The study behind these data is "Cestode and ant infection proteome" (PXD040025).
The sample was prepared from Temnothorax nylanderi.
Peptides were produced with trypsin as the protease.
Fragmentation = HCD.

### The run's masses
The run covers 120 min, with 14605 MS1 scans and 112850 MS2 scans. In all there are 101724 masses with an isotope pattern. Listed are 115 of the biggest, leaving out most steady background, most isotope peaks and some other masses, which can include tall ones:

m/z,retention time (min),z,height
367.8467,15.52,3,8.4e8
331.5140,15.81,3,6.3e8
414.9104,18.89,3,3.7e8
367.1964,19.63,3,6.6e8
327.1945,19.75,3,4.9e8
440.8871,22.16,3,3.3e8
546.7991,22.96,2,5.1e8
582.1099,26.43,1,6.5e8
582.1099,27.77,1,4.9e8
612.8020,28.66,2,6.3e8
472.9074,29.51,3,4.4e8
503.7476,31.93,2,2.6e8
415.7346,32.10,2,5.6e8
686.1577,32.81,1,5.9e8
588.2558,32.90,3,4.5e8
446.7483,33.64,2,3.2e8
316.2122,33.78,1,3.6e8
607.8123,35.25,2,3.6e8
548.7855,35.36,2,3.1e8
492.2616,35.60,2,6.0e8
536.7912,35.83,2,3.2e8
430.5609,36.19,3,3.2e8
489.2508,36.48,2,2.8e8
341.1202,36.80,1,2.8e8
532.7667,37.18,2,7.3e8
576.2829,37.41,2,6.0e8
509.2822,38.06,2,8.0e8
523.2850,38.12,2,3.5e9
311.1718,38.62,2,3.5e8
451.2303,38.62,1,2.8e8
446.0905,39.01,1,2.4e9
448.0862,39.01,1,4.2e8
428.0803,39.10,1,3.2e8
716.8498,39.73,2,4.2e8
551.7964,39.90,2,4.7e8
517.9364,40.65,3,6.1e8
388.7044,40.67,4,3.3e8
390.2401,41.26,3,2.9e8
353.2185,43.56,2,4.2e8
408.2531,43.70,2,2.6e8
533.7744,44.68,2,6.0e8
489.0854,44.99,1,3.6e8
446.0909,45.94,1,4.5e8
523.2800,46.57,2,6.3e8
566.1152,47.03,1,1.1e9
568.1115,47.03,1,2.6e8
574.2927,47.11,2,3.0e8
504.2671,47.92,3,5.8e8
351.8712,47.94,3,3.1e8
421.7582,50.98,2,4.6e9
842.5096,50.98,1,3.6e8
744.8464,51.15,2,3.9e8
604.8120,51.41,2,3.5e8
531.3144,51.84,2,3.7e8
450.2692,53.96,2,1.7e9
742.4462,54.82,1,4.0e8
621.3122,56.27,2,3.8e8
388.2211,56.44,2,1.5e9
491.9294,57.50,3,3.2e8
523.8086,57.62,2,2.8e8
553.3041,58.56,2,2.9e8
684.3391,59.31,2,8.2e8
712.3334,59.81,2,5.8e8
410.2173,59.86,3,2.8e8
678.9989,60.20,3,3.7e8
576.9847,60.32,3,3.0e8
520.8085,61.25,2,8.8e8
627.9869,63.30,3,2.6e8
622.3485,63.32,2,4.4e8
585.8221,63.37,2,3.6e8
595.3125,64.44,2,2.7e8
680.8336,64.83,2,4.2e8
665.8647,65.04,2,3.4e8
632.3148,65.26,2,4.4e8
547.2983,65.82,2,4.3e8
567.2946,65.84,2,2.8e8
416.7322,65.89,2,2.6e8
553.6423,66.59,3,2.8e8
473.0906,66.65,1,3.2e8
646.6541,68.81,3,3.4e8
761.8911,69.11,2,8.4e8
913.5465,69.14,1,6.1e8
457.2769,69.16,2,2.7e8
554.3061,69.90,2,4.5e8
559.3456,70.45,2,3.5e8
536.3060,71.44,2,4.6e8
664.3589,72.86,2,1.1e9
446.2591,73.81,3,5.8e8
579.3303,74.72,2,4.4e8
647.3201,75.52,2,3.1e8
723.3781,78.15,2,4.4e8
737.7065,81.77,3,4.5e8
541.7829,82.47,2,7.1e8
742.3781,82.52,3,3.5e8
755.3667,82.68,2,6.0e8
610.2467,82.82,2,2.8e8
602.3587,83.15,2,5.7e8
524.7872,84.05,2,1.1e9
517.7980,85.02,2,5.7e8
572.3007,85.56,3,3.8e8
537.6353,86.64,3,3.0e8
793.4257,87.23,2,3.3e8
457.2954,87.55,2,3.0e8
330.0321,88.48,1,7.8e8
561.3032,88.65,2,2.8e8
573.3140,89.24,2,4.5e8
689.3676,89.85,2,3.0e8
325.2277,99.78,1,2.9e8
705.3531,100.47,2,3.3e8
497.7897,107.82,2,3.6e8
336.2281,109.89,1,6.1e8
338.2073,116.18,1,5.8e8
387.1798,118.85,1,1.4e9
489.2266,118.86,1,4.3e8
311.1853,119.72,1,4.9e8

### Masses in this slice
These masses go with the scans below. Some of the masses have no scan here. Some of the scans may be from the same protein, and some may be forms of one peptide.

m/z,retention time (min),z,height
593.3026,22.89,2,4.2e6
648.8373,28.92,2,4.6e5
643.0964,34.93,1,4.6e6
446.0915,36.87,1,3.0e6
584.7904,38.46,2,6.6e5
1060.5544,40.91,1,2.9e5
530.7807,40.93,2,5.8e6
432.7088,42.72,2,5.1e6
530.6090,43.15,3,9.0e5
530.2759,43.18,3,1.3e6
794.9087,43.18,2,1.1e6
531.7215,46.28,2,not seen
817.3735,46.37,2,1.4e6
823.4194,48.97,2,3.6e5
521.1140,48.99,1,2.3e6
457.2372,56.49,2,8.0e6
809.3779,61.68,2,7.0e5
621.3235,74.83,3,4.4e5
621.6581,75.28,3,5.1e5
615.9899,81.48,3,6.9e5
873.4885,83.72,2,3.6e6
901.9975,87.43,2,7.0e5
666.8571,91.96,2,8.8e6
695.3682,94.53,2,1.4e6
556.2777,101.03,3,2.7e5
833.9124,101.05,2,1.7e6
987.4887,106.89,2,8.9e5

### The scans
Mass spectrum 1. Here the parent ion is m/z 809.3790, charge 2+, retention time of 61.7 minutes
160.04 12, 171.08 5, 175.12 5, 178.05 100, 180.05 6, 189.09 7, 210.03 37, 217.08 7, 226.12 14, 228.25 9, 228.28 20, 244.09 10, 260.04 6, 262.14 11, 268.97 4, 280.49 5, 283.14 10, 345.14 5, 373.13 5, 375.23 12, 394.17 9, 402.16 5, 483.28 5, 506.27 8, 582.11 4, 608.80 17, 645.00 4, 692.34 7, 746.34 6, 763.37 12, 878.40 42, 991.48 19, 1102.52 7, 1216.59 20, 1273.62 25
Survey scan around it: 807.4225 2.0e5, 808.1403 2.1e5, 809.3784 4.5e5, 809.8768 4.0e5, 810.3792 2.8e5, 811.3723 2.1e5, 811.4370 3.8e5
Fragment matches:
262.14	y2
375.23	y3
506.27	y4
763.37	y6
878.40	y7
991.48	y8
1216.59	y10
608.80	y10²⁺
1273.62	y11
217.08	b2
345.14	b3
402.16	b4
746.34	y6-NH3
1102.52	y9-NH3
692.34	y12-H2O²⁺
189.09	a2
226.12	int PQ
244.09	int DQ
283.14	int QGP
373.13	int DQE
Best match: TDQGPQIDQEMLDK [0.99]
From: Retinal dehydrogenase 1 (LOC112466441, A0A6J1R7W2, Temnothorax curvispinosus)

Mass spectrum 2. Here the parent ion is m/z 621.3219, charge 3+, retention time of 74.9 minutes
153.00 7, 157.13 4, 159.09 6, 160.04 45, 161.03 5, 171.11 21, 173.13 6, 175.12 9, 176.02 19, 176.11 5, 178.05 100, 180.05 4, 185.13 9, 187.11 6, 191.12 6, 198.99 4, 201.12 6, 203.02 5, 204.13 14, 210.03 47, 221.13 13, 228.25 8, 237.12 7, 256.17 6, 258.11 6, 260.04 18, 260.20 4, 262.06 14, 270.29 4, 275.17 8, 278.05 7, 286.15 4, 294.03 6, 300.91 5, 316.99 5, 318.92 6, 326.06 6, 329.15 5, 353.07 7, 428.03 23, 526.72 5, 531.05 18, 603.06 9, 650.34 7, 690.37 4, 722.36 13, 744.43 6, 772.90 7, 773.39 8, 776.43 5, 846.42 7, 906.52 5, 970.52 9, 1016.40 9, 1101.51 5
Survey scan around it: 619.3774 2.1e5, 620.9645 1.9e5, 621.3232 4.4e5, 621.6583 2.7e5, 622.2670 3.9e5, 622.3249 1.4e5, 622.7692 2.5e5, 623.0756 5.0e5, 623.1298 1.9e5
Fragment matches:
204.13	y2
275.17	y3
776.43	y8
970.52	y10
650.34	y13²⁺
722.36	y15²⁺
772.90	y16²⁺
846.42	y17²⁺
171.11	b2
187.11	y2-NH3
906.52	y10-CH4SO
690.37	y15-CH4SO²⁺
773.39	y16²⁺ M+1
Best match: VAFTGSTEVGHAIM[Oxidation]VAAGK [0.90]
From: Retinal dehydrogenase 1 (LOC112466441, A0A6J1R7W2, Temnothorax curvispinosus)

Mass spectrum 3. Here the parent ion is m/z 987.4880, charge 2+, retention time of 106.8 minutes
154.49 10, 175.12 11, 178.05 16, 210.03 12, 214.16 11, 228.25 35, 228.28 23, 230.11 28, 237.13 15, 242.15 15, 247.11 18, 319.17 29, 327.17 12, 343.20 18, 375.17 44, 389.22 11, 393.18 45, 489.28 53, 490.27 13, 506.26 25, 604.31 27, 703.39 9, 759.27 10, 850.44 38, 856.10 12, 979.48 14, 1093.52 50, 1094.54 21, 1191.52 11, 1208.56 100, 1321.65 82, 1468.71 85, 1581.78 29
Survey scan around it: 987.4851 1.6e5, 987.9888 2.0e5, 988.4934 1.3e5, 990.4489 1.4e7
Fragment matches:
175.12	y1
319.17	y3
489.28	y5
604.31	y6
850.44	y8
979.48	y9
1093.52	y10
1208.56	y11
1321.65	y12
1468.71	y13
1581.78	y14
393.18	b3
506.26	b4
1191.52	y11-NH3
247.11	b2-H2O
375.17	b3-H2O
237.13	a2
214.16	int QL-CO
230.11	int TQ
242.15	int QL
343.20	int TQL
389.22	int QLF
Best match: YTQLFIDNEFVDAVSGR [0.99]
From: Retinal dehydrogenase 1 (LOC112466441, A0A6J1R7W2, Temnothorax curvispinosus)

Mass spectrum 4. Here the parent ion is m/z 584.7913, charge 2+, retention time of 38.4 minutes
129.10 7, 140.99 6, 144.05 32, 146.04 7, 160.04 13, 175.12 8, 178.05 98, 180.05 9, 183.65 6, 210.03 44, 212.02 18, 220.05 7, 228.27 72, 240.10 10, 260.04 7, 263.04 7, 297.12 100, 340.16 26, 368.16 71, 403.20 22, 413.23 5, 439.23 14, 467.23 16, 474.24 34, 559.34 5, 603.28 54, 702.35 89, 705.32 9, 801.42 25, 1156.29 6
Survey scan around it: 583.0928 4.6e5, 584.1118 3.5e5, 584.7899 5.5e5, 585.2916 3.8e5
Fragment matches:
175.12	y1
403.20	y4
474.24	y5
603.28	y6
702.35	y7
801.42	y8
240.10	b2
297.12	b3
368.16	b4
467.23	b5
340.16	a4
439.23	a5
Best match: [Gln->pyro-Glu]-QQGAVVEAGGNR [0.99]
From: Retinal dehydrogenase 1 (LOC112466441, A0A6J1R7W2, Temnothorax curvispinosus)

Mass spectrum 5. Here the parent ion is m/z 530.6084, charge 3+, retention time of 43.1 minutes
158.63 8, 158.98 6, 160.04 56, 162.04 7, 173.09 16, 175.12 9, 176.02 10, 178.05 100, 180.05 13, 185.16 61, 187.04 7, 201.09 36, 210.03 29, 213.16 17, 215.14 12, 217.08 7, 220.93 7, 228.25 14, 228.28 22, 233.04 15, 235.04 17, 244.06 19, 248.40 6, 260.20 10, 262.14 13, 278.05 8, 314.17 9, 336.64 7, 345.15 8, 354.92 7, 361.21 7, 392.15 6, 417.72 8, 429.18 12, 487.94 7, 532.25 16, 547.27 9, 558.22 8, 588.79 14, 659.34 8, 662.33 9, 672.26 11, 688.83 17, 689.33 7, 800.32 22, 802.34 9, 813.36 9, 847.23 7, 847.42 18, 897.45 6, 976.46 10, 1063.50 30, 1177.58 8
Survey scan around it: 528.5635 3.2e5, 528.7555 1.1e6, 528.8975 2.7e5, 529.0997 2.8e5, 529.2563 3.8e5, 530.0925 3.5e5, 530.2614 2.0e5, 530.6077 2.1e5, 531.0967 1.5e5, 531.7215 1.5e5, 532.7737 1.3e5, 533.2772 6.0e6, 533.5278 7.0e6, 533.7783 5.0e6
Fragment matches:
262.14	y2
361.21	y3
547.27	y5
847.42	y8
976.46	y9
1063.50	y10
532.25	y10²⁺
588.79	y11²⁺
688.83	y13²⁺
213.16	b2
185.16	a2
314.17	int IAE
Best match: VIAEISEGDKADVDK picked at isotope +1 [0.99]
From: Retinal dehydrogenase 1 (LOC112466441, A0A6J1R7W2, Temnothorax curvispinosus)

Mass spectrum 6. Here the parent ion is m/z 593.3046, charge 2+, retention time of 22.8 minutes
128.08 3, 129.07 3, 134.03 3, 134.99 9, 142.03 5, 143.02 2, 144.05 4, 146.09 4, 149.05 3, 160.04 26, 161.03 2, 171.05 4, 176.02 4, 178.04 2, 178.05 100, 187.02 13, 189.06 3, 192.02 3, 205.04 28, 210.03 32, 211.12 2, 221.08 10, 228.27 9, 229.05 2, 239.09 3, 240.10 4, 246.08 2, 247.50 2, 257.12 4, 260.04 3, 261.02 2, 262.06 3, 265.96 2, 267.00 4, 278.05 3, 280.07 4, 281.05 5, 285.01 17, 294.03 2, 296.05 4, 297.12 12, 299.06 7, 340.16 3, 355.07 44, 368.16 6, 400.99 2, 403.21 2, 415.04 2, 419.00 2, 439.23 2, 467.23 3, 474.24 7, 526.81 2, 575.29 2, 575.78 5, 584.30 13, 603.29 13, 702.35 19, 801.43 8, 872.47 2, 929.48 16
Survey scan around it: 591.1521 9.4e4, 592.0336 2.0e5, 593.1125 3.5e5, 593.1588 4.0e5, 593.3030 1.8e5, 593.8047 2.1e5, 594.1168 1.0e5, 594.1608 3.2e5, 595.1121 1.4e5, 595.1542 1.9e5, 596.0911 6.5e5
Relative to scan 4, this peptide measures about 17.03 Da heavier. The peaks in common include that scan's y4, y5, y6, y7 and y8. Moved by the same mass: scan 4's b2 to 257.12.
Fragment matches:
403.21	y4
474.24	y5
603.29	y6
702.35	y7
801.43	y8
872.47	y9
929.48	y10
257.12	b2
240.10	b2-NH3
297.12	b3-NH3
368.16	b4-NH3
467.23	b5-NH3
584.30	p-H2O²⁺
Best match: QQGAVVEAGGNR [0.99]
From: Retinal dehydrogenase 1 (LOC112466441, A0A6J1R7W2, Temnothorax curvispinosus)

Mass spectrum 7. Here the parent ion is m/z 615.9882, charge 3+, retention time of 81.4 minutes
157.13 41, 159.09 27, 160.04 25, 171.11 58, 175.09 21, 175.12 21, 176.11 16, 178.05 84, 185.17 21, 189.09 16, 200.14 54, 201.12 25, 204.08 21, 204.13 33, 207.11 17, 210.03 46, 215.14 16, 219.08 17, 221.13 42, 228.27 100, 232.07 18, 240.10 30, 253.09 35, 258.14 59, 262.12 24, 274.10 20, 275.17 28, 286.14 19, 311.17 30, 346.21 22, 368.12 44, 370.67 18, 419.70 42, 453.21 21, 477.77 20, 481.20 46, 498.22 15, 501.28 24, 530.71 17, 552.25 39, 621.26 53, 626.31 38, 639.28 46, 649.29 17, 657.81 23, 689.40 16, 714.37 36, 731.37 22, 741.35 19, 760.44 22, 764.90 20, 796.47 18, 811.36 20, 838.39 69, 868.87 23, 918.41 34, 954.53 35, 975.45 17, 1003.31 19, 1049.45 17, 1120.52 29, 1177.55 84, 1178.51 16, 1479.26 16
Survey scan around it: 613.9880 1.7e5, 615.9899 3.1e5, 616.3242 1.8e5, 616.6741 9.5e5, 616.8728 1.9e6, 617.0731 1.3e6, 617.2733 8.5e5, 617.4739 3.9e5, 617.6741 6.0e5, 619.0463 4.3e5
Compared with scan 2, this peptide measures about 16.00 Da lighter. The peaks in common include scan 2's b2, y2 and y3. Moved by the same mass, divided by the ion's charge: that scan's y8 to 760.44, y10 to 954.53, y15²⁺ to 714.37, y16²⁺ to 764.90.
Fragment matches:
204.13	y2
275.17	y3
346.21	y4
689.40	y7
760.44	y8
954.53	y10
477.77	y10²⁺
714.37	y15²⁺
764.90	y16²⁺
171.11	b2
258.14	y3-NH3
Best match: VAFTGSTEVGHAIMVAAGK [0.99]
From: Retinal dehydrogenase 1 (LOC112466441, A0A6J1R7W2, Temnothorax curvispinosus)

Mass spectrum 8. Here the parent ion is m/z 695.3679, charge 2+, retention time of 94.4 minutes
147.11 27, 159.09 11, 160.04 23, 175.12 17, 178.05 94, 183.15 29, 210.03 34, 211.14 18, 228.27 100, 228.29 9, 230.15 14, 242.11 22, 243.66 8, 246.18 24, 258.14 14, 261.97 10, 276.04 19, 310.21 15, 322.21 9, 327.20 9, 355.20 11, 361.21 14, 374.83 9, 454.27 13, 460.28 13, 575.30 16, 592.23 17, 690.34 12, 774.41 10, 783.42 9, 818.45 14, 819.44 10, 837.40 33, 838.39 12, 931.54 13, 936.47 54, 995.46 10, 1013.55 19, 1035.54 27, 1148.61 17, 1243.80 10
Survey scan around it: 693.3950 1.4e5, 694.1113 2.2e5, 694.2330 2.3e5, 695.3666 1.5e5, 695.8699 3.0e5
Fragment matches:
147.11	y1
246.18	y2
361.21	y3
460.28	y4
575.30	y5
837.40	y7
936.47	y8
1035.54	y9
1148.61	y10
242.11	b2
355.20	b3
454.27	b4
327.20	a3
310.21	int PLV
Best match: [Carbamidomethyl]-SPLVVFDDVDVK [0.65]
From: Retinal dehydrogenase 1 (LOC112466441, A0A6J1R7W2, Temnothorax curvispinosus), if the peptide is right

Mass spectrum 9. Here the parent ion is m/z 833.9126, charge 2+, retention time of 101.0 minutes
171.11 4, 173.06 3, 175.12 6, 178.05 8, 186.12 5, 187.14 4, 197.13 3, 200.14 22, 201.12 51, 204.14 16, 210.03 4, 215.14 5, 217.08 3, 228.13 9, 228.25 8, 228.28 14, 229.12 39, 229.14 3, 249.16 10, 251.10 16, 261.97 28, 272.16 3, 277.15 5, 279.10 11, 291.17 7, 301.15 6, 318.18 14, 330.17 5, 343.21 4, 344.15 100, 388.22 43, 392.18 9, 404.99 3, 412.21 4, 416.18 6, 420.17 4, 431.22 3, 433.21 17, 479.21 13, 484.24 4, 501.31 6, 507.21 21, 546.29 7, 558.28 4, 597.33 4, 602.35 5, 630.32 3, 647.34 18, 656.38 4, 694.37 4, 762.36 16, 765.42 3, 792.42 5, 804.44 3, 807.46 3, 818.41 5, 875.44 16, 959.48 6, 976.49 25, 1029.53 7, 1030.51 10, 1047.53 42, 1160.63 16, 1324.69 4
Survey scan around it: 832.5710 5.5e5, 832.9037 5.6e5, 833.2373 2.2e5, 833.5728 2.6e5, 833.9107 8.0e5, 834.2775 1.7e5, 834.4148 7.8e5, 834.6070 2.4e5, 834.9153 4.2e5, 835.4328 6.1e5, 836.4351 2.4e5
Fragment matches:
204.14	y2
318.18	y3
433.21	y4
546.29	y5
647.34	y6
762.36	y7
875.44	y8
976.49	y9
1047.53	y10
1160.63	y11
229.12	b2
344.15	b3
507.21	b4
186.12	y2-H2O
301.15	y3-NH3
416.18	y4-NH3
630.32	y6-NH3
959.48	y9-NH3
1029.53	y10-H2O
1030.51	y10-NH3
201.12	a2
479.21	a4
187.14	int TL-CO
197.13	int TL-H2O
215.14	int TL
217.08	int DT
249.16	int YI-CO
251.10	int DY-CO
277.15	int YI
279.10	int DY
330.17	int TLD
392.18	int LDY
431.22	int TLDT
Best match: DLDYIATLDTLDNGK [0.99]
From: Retinal dehydrogenase 1 (LOC112466441, A0A6J1R7W2, Temnothorax curvispinosus)

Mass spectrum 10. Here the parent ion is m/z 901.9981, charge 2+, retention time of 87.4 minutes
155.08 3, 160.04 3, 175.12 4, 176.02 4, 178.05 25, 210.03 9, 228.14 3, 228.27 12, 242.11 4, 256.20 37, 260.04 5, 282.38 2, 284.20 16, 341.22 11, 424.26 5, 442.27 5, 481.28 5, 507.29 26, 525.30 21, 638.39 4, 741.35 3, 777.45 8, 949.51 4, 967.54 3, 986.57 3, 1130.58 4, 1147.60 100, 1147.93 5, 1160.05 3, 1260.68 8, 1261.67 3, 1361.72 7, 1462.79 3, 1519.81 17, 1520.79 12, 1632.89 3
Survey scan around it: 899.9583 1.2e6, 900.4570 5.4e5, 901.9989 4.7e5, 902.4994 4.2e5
Fragment matches:
175.12	y1
777.45	y7
949.51	y9
1147.60	y11
1260.68	y12
1361.72	y13
1462.79	y14
1519.81	y15
1632.89	y16
284.20	b2
341.22	b3
442.27	b4
1130.58	y11-NH3
424.26	b4-H2O
525.30	b5-H2O
638.39	b6-H2O
256.20	a2
Best match: [Carbamidomethyl]-ILGTTIPTGDTSVTLTR [0.80]
From: Retinal dehydrogenase 1 (LOC112466441, A0A6J1R7W2, Temnothorax curvispinosus), if the peptide is right

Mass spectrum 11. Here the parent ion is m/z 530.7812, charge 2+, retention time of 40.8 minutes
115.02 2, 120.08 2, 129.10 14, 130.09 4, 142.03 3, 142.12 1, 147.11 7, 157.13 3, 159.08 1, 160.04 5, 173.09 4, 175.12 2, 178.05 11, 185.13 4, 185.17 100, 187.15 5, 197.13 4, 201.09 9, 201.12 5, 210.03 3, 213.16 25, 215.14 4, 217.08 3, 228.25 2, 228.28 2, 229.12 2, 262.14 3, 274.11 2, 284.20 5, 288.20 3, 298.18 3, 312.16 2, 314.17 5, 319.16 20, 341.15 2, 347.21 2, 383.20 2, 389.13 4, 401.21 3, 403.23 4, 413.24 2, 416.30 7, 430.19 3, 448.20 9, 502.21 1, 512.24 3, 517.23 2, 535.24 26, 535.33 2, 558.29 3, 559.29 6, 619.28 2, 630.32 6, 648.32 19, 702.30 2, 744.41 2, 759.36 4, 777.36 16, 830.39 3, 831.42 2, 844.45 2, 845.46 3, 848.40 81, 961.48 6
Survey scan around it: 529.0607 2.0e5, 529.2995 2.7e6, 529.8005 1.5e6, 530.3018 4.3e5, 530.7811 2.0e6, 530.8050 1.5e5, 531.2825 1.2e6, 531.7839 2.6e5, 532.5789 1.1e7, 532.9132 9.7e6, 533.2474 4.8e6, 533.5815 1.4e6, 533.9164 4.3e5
Fragment matches:
147.11	y1
262.14	y2
319.16	y3
448.20	y4
535.24	y5
648.32	y6
777.36	y7
848.40	y8
961.48	y9
213.16	b2
284.20	b3
413.24	b4
129.10	y1-H2O
130.09	y1-NH3
430.19	y4-H2O
517.23	y5-H2O
759.36	y7-H2O
830.39	y8-H2O
185.17	a2
157.13	int IA-CO
173.09	int AE-CO
185.13	int IA
201.09	int AE
201.12	int IS
217.08	int SE
274.11	int SEG
314.17	int IAE
389.13	int SEGD
401.21	int AEIS
Best match: VIAEISEGDK [0.99]
From: Retinal dehydrogenase 1 (LOC112466441, A0A6J1R7W2, Temnothorax curvispinosus)

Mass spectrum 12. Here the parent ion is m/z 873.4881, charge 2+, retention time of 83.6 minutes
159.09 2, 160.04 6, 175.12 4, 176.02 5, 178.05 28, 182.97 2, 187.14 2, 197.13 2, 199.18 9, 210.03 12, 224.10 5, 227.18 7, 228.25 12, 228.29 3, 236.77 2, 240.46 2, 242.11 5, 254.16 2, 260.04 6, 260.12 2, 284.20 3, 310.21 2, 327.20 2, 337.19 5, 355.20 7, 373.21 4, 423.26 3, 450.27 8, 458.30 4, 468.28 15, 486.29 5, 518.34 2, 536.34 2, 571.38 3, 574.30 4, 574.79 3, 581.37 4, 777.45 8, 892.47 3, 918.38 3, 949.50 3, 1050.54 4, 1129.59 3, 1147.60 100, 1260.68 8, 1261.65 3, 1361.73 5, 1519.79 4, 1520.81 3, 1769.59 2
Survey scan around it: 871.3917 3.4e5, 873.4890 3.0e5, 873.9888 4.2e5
Fragment matches:
175.12	y1
777.45	y7
892.47	y8
949.50	y9
1050.54	y10
1147.60	y11
574.30	y11²⁺
1260.68	y12
1361.73	y13
1519.79	y15
227.18	b2
284.20	b3
486.29	b5
1129.59	y11-H2O
468.28	b5-H2O
581.37	b6-H2O
199.18	a2
458.30	a5
242.11	int GTT-H2O
260.12	int GTT
373.21	int LGTT
Best match: ILGTTIPTGDTSVTLTR [0.99]
From: Retinal dehydrogenase 1 (LOC112466441, A0A6J1R7W2, Temnothorax curvispinosus)

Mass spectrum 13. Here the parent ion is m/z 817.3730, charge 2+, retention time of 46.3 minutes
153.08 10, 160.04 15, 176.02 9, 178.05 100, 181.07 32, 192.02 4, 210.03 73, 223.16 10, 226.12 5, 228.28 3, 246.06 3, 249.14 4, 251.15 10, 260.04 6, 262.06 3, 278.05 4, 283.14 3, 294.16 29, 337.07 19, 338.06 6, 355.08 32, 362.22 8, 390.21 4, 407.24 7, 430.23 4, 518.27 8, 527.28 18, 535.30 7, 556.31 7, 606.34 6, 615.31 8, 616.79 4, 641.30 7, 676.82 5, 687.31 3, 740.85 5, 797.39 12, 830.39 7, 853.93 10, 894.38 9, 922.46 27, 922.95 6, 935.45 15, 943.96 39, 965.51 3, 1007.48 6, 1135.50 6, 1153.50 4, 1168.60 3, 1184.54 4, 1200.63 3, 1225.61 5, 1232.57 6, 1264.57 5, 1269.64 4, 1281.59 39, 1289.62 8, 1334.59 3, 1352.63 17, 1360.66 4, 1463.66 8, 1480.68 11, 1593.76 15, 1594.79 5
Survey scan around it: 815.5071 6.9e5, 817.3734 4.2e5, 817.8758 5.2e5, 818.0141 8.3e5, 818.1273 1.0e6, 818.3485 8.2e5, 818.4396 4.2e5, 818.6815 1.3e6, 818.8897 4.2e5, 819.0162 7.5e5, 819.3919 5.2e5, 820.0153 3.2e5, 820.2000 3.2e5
Compared with scan 1, the neutral mass is about 15.99 Da heavier. Moved by the same mass, divided by the ion's charge: scan 1's y7 to 894.38, y8 to 1007.48, y10 to 1232.57, y10²⁺ to 616.79, y11 to 1289.62.
Fragment matches:
894.38	y7
1007.48	y8
1232.57	y10
616.79	y10²⁺
1289.62	y11
830.39	y7-CH4SO
1225.61	y11-CH4SO
Best match: TDQGPQIDQEM[Oxidation]LDK [0.90]
From: Retinal dehydrogenase 1 (LOC112466441, A0A6J1R7W2, Temnothorax curvispinosus)

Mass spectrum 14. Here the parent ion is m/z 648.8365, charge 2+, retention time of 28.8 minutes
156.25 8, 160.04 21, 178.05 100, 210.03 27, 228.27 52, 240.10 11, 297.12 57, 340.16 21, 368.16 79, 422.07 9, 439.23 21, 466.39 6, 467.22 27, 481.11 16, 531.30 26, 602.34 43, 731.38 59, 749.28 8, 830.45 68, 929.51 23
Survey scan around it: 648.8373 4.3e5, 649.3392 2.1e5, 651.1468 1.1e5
Relative to scan 4, the neutral mass is about 128.09 Da heavier. The peaks in common include scan 4's b2, b3, b4 and b5. Moved by the same mass: scan 4's y4 to 531.30 (y5 here), y5 to 602.34 (y6 here), y6 to 731.38 (y7 here), y7 to 830.45 (y8 here), y8 to 929.51 (y9 here).
Fragment matches:
531.30	y5
602.34	y6
731.38	y7
830.45	y8
929.51	y9
240.10	b2
297.12	b3
368.16	b4
467.22	b5
340.16	a4
439.23	a5
Best match: [Gln->pyro-Glu]-QQGAVVEAGGNRK [0.99]
From: Retinal dehydrogenase 1 (LOC112466441, A0A6J1R7W2, Temnothorax curvispinosus)

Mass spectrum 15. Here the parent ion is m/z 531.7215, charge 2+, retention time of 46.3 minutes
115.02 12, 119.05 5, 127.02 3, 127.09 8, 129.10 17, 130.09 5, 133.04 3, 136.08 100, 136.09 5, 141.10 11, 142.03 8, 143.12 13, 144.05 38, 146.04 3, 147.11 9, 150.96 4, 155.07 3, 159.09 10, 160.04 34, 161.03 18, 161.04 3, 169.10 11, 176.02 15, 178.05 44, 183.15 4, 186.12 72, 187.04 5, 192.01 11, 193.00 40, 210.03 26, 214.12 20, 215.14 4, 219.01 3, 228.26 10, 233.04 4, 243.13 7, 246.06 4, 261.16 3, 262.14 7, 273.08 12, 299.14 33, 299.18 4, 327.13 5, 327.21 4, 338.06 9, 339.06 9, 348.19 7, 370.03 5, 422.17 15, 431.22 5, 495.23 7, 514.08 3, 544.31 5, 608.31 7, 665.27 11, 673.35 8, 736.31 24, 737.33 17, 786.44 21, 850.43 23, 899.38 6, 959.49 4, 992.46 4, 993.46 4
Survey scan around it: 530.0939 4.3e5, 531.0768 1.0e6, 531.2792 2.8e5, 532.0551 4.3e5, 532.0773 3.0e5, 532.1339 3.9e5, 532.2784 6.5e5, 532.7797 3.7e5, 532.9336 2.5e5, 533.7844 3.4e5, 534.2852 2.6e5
Fragment matches:
147.11	y1
262.14	y2
422.17	y3
665.27	y5
736.31	y6
899.38	y7
327.13	b2
129.10	y1-H2O
130.09	y1-NH3
299.14	a2
133.04	imm(C(cam))
136.08	imm(Y)
159.09	imm(W)
Best match: YYAGWC[Carbamidomethyl]DK [0.99]
From: Retinal dehydrogenase 1 (LOC112466441, A0A6J1R7W2, Temnothorax curvispinosus)

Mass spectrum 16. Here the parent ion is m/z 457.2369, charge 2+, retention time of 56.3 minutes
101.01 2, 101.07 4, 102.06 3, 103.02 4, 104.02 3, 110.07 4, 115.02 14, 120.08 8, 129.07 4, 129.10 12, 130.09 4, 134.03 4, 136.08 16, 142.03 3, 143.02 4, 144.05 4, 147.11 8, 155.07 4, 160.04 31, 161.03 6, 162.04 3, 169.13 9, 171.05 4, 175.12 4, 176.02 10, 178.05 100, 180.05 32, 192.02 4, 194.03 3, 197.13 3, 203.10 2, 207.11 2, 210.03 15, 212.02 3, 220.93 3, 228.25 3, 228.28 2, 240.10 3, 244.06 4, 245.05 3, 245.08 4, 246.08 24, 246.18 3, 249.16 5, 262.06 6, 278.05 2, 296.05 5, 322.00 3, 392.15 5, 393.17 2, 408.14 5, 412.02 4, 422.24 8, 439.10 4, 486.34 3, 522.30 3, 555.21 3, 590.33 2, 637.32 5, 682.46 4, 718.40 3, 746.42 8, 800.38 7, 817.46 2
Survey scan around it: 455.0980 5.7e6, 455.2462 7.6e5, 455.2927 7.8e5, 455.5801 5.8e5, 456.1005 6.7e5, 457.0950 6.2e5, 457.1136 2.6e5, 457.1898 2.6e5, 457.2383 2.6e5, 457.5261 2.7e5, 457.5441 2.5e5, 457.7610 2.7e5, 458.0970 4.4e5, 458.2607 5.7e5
Fragment matches:
147.11	y1
246.18	y2
522.30	y4
637.32	y5
800.38	y6
129.10	y1-H2O
130.09	y1-NH3
249.16	a2
102.06	imm(E)
120.08	imm(F)
136.08	imm(Y)
Best match: IYDEFVK [0.90]
From: Retinal dehydrogenase 1 (LOC112466441, A0A6J1R7W2, Temnothorax curvispinosus)

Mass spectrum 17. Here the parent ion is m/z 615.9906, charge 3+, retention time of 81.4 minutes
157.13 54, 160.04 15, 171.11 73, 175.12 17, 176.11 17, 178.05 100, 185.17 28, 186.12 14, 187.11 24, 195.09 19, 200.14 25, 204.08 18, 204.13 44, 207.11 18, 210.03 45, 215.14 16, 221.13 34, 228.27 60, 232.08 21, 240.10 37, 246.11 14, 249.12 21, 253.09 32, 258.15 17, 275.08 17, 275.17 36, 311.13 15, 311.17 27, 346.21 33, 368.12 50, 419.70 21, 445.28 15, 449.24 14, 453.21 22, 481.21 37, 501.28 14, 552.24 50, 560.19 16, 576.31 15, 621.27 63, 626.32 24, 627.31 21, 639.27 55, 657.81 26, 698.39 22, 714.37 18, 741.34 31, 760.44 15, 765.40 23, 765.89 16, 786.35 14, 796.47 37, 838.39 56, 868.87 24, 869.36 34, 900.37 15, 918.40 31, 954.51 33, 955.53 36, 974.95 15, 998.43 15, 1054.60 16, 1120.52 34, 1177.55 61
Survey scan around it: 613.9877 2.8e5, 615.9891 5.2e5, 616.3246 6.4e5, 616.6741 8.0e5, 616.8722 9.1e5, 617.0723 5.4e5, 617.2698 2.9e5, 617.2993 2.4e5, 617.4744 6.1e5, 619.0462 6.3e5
The same precursor as scan 7 and at about the same time. The peaks in common include scan 7's b2, y2, y3, y4, y8, y10 and y15²⁺.
Fragment matches:
204.13	y2
275.17	y3
346.21	y4
445.28	y5
576.31	y6
760.44	y8
954.51	y10
714.37	y15²⁺
171.11	b2
186.12	y2-H2O
187.11	y2-NH3
258.15	y3-NH3
955.53	y10 M+1
Best match: VAFTGSTEVGHAIMVAAGK [0.99]
From: Retinal dehydrogenase 1 (LOC112466441, A0A6J1R7W2, Temnothorax curvispinosus)

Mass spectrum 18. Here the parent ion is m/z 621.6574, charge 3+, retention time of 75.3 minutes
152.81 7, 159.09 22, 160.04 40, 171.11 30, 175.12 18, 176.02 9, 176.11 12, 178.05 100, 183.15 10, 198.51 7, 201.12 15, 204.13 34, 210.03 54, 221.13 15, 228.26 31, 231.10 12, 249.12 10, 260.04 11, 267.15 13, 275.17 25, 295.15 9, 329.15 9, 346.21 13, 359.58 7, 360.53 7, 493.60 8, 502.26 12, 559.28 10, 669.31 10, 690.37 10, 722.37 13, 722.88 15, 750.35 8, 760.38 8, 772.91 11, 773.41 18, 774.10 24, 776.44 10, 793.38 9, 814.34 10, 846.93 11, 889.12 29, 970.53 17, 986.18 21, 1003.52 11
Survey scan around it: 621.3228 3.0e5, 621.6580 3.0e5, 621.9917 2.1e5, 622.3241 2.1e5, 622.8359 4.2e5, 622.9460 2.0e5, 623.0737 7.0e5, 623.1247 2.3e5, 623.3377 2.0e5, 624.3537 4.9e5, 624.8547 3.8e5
Fragment matches:
204.13	y2
275.17	y3
346.21	y4
776.44	y8
970.53	y10
722.37	y15²⁺
772.91	y16²⁺
171.11	b2
793.38	b8
690.37	y15-CH4SO²⁺
722.88	y15²⁺ M+1
773.41	y16²⁺ M+1
Best match: VAFTGSTEVGHAIM[Oxidation]VAAGK picked at isotope +1 [0.99]
From: Retinal dehydrogenase 1 (LOC112466441, A0A6J1R7W2, Temnothorax curvispinosus)

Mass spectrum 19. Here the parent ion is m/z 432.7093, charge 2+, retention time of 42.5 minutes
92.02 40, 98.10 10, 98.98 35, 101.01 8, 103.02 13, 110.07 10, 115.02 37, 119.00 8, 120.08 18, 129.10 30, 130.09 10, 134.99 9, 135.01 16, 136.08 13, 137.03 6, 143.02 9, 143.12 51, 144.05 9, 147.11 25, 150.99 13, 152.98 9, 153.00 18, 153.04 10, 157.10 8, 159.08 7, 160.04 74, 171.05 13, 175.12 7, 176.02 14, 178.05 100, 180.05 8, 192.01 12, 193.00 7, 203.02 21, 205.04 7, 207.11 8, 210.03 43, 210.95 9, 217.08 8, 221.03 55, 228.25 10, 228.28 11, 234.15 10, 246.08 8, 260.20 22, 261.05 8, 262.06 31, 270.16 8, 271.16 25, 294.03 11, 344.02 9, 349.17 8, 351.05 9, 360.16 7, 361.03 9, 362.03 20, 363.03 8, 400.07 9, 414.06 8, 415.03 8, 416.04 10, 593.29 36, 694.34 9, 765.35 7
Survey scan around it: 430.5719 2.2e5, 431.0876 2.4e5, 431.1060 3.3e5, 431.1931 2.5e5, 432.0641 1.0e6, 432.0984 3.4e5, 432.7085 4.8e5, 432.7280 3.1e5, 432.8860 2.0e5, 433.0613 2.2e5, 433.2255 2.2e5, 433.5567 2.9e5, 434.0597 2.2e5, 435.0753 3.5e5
Fragment matches:
147.11	y1
234.15	y2
349.17	y3
593.29	y5
157.10	b2
130.09	y1-NH3
129.10	a2
120.08	imm(F)
Best match: VGDPFDSK [0.90]
From: Retinal dehydrogenase 1 (LOC112466441, A0A6J1R7W2, Temnothorax curvispinosus)

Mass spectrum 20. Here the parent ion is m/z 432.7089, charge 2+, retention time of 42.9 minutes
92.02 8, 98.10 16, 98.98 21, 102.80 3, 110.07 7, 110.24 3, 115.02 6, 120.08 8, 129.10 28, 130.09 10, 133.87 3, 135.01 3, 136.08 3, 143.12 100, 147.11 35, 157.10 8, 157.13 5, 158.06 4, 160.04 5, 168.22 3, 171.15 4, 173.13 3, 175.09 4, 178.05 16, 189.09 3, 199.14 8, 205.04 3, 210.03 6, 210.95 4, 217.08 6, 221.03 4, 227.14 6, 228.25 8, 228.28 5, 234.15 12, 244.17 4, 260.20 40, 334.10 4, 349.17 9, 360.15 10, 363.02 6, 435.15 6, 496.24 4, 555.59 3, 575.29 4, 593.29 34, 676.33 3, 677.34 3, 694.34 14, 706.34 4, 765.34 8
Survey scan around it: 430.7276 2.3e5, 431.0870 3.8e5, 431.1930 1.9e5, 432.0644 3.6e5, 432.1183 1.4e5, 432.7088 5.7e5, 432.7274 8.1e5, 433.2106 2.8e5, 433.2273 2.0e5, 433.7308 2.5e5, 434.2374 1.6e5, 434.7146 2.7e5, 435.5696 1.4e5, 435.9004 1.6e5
Same precursor as scan 19 and at about the same time. The peaks in common include scan 19's b2, y1, y2, y3 and y5.
Fragment matches:
147.11	y1
234.15	y2
349.17	y3
496.24	y4
593.29	y5
765.34	y7
157.10	b2
130.09	y1-NH3
575.29	y5-H2O
129.10	a2
360.15	int DPF
120.08	imm(F)
Best match: VGDPFDSK [0.99]
From: Retinal dehydrogenase 1 (LOC112466441, A0A6J1R7W2, Temnothorax curvispinosus)

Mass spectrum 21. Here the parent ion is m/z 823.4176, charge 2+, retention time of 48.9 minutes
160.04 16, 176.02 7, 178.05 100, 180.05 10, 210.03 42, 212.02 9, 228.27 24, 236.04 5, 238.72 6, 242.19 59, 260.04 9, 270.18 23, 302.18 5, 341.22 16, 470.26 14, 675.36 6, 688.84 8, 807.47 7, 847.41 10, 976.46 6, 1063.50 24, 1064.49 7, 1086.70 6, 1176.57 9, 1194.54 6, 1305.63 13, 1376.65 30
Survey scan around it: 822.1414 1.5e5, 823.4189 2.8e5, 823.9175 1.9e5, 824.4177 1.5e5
Fragment matches:
675.36	y6
847.41	y8
976.46	y9
1063.50	y10
1176.57	y11
1305.63	y12
1376.65	y13
688.84	y13²⁺
270.18	b2
341.22	b3
470.26	b4
242.19	a2
Best match: [Carbamidomethyl]-VIAEISEGDKADVDK [0.65]
From: Retinal dehydrogenase 1 (LOC112466441, A0A6J1R7W2, Temnothorax curvispinosus), if the peptide is right

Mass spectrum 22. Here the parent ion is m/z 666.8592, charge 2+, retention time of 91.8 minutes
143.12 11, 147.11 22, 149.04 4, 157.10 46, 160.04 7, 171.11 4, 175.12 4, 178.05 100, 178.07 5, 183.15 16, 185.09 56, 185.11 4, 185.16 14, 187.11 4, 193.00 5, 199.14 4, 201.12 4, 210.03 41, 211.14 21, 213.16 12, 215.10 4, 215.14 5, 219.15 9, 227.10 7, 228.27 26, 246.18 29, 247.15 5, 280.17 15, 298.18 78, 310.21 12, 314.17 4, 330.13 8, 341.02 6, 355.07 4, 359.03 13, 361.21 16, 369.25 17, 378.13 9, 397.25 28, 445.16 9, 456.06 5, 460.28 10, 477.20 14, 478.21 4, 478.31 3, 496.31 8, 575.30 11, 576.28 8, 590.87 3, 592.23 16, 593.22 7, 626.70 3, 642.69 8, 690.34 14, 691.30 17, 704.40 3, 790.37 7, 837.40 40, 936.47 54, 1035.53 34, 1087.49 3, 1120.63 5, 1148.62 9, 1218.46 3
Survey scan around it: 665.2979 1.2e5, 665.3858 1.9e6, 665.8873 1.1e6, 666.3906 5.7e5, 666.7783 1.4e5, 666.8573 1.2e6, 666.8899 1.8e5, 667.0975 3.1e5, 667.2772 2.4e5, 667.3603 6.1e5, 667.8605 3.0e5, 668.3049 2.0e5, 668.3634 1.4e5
Fragment matches:
147.11	y1
246.18	y2
361.21	y3
460.28	y4
575.30	y5
690.34	y6
837.40	y7
936.47	y8
1035.53	y9
1148.62	y10
185.09	b2
298.18	b3
397.25	b4
496.31	b5
280.17	b3-H2O
478.31	b5-H2O
157.10	a2
369.25	a4
183.15	int PL-CO
185.16	int LV-CO
187.11	int DV-CO
199.14	int VV
211.14	int PL
213.16	int LV
215.10	int DV
219.15	int VF-CO
247.15	int VF
310.21	int PLV
314.17	int VDV
330.13	int DDV
378.13	int FDD
445.16	int DDVD
477.20	int VFDD
Best match: SPLVVFDDVDVK [0.99]
From: Retinal dehydrogenase 1 (LOC112466441, A0A6J1R7W2, Temnothorax curvispinosus)

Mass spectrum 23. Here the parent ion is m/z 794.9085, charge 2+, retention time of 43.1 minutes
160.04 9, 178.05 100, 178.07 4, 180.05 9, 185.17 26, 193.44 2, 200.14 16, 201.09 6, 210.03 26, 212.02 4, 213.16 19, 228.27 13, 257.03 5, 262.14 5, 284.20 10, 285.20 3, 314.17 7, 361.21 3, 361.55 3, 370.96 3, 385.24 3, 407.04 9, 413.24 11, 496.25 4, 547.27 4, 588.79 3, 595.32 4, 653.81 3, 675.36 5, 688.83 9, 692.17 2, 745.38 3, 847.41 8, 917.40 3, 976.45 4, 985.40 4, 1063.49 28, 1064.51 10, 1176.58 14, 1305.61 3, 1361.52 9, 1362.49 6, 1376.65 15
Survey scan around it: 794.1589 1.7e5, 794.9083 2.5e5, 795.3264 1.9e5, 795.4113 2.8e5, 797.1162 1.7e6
Compared with scan 11, this peptide measures about 528.25 Da heavier. Recurring here: that scan's b2, b3, b4 and y2. Shifted by that mass: scan 11's y1 to 675.36 (y6 here), y3 to 847.41 (y8 here), y4 to 976.45 (y9 here), y5 to 1063.49 (y10 here), y6 to 1176.58 (y11 here).
Fragment matches:
262.14	y2
361.21	y3
547.27	y5
675.36	y6
847.41	y8
976.45	y9
1063.49	y10
1176.58	y11
588.79	y11²⁺
1305.61	y12
1376.65	y13
688.83	y13²⁺
745.38	y14²⁺
213.16	b2
284.20	b3
413.24	b4
185.17	a2
385.24	a4
314.17	int IAE
Best match: VIAEISEGDKADVDK [0.99]
From: Retinal dehydrogenase 1 (LOC112466441, A0A6J1R7W2, Temnothorax curvispinosus)

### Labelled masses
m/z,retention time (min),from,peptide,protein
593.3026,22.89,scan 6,QQGAVVEAGGNR,Retinal dehydrogenase 1 (A0A6J1R7W2)
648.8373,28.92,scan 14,[Gln->pyro-Glu]-QQGAVVEAGGNRK,Retinal dehydrogenase 1 (A0A6J1R7W2)
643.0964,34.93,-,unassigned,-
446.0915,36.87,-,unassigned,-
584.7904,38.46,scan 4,[Gln->pyro-Glu]-QQGAVVEAGGNR,Retinal dehydrogenase 1 (A0A6J1R7W2)
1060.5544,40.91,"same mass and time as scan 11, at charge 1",VIAEISEGDK,Retinal dehydrogenase 1 (A0A6J1R7W2)
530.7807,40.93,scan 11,VIAEISEGDK,Retinal dehydrogenase 1 (A0A6J1R7W2)
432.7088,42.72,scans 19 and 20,VGDPFDSK,Retinal dehydrogenase 1 (A0A6J1R7W2)
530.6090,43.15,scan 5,VIAEISEGDKADVDK picked at isotope +1,Retinal dehydrogenase 1 (A0A6J1R7W2)
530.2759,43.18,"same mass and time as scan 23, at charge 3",VIAEISEGDKADVDK,Retinal dehydrogenase 1 (A0A6J1R7W2)
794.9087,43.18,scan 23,VIAEISEGDKADVDK,Retinal dehydrogenase 1 (A0A6J1R7W2)
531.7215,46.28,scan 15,YYAGWC[Carbamidomethyl]DK,Retinal dehydrogenase 1 (A0A6J1R7W2)
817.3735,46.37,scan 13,TDQGPQIDQEM[Oxidation]LDK,Retinal dehydrogenase 1 (A0A6J1R7W2)
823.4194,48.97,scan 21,[Carbamidomethyl]-VIAEISEGDKADVDK (uncertain),"Retinal dehydrogenase 1 (A0A6J1R7W2), if the peptide is right"
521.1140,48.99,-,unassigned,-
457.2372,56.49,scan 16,IYDEFVK,Retinal dehydrogenase 1 (A0A6J1R7W2)
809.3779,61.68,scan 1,TDQGPQIDQEMLDK,Retinal dehydrogenase 1 (A0A6J1R7W2)
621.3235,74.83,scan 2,VAFTGSTEVGHAIM[Oxidation]VAAGK,Retinal dehydrogenase 1 (A0A6J1R7W2)
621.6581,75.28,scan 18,VAFTGSTEVGHAIM[Oxidation]VAAGK picked at isotope +1,Retinal dehydrogenase 1 (A0A6J1R7W2)
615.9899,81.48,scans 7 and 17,VAFTGSTEVGHAIMVAAGK,Retinal dehydrogenase 1 (A0A6J1R7W2)
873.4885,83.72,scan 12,ILGTTIPTGDTSVTLTR,Retinal dehydrogenase 1 (A0A6J1R7W2)
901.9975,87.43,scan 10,[Carbamidomethyl]-ILGTTIPTGDTSVTLTR (uncertain),"Retinal dehydrogenase 1 (A0A6J1R7W2), if the peptide is right"
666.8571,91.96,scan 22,SPLVVFDDVDVK,Retinal dehydrogenase 1 (A0A6J1R7W2)
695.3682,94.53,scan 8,[Carbamidomethyl]-SPLVVFDDVDVK (uncertain),"Retinal dehydrogenase 1 (A0A6J1R7W2), if the peptide is right"
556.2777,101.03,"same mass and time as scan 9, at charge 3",DLDYIATLDTLDNGK,Retinal dehydrogenase 1 (A0A6J1R7W2)
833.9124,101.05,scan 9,DLDYIATLDTLDNGK,Retinal dehydrogenase 1 (A0A6J1R7W2)
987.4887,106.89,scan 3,YTQLFIDNEFVDAVSGR,Retinal dehydrogenase 1 (A0A6J1R7W2)

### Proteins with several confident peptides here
- Scans 1, 2, 3, 4, 5, 6, 7, 9, 11, 12, 13, 14, 15, 16, 17, 18, 19, 20, 22 and 23: 13 peptides of Retinal dehydrogenase 1 (LOC112466441, A0A6J1R7W2, Temnothorax curvispinosus). These scans cover residues 9-25, 37-51, 88-102, 120-144, 230-248, 262-273, 303-309, 320-341 and 351-363 of its 488 residues. Scans 8, 10 and 21 may belong here too.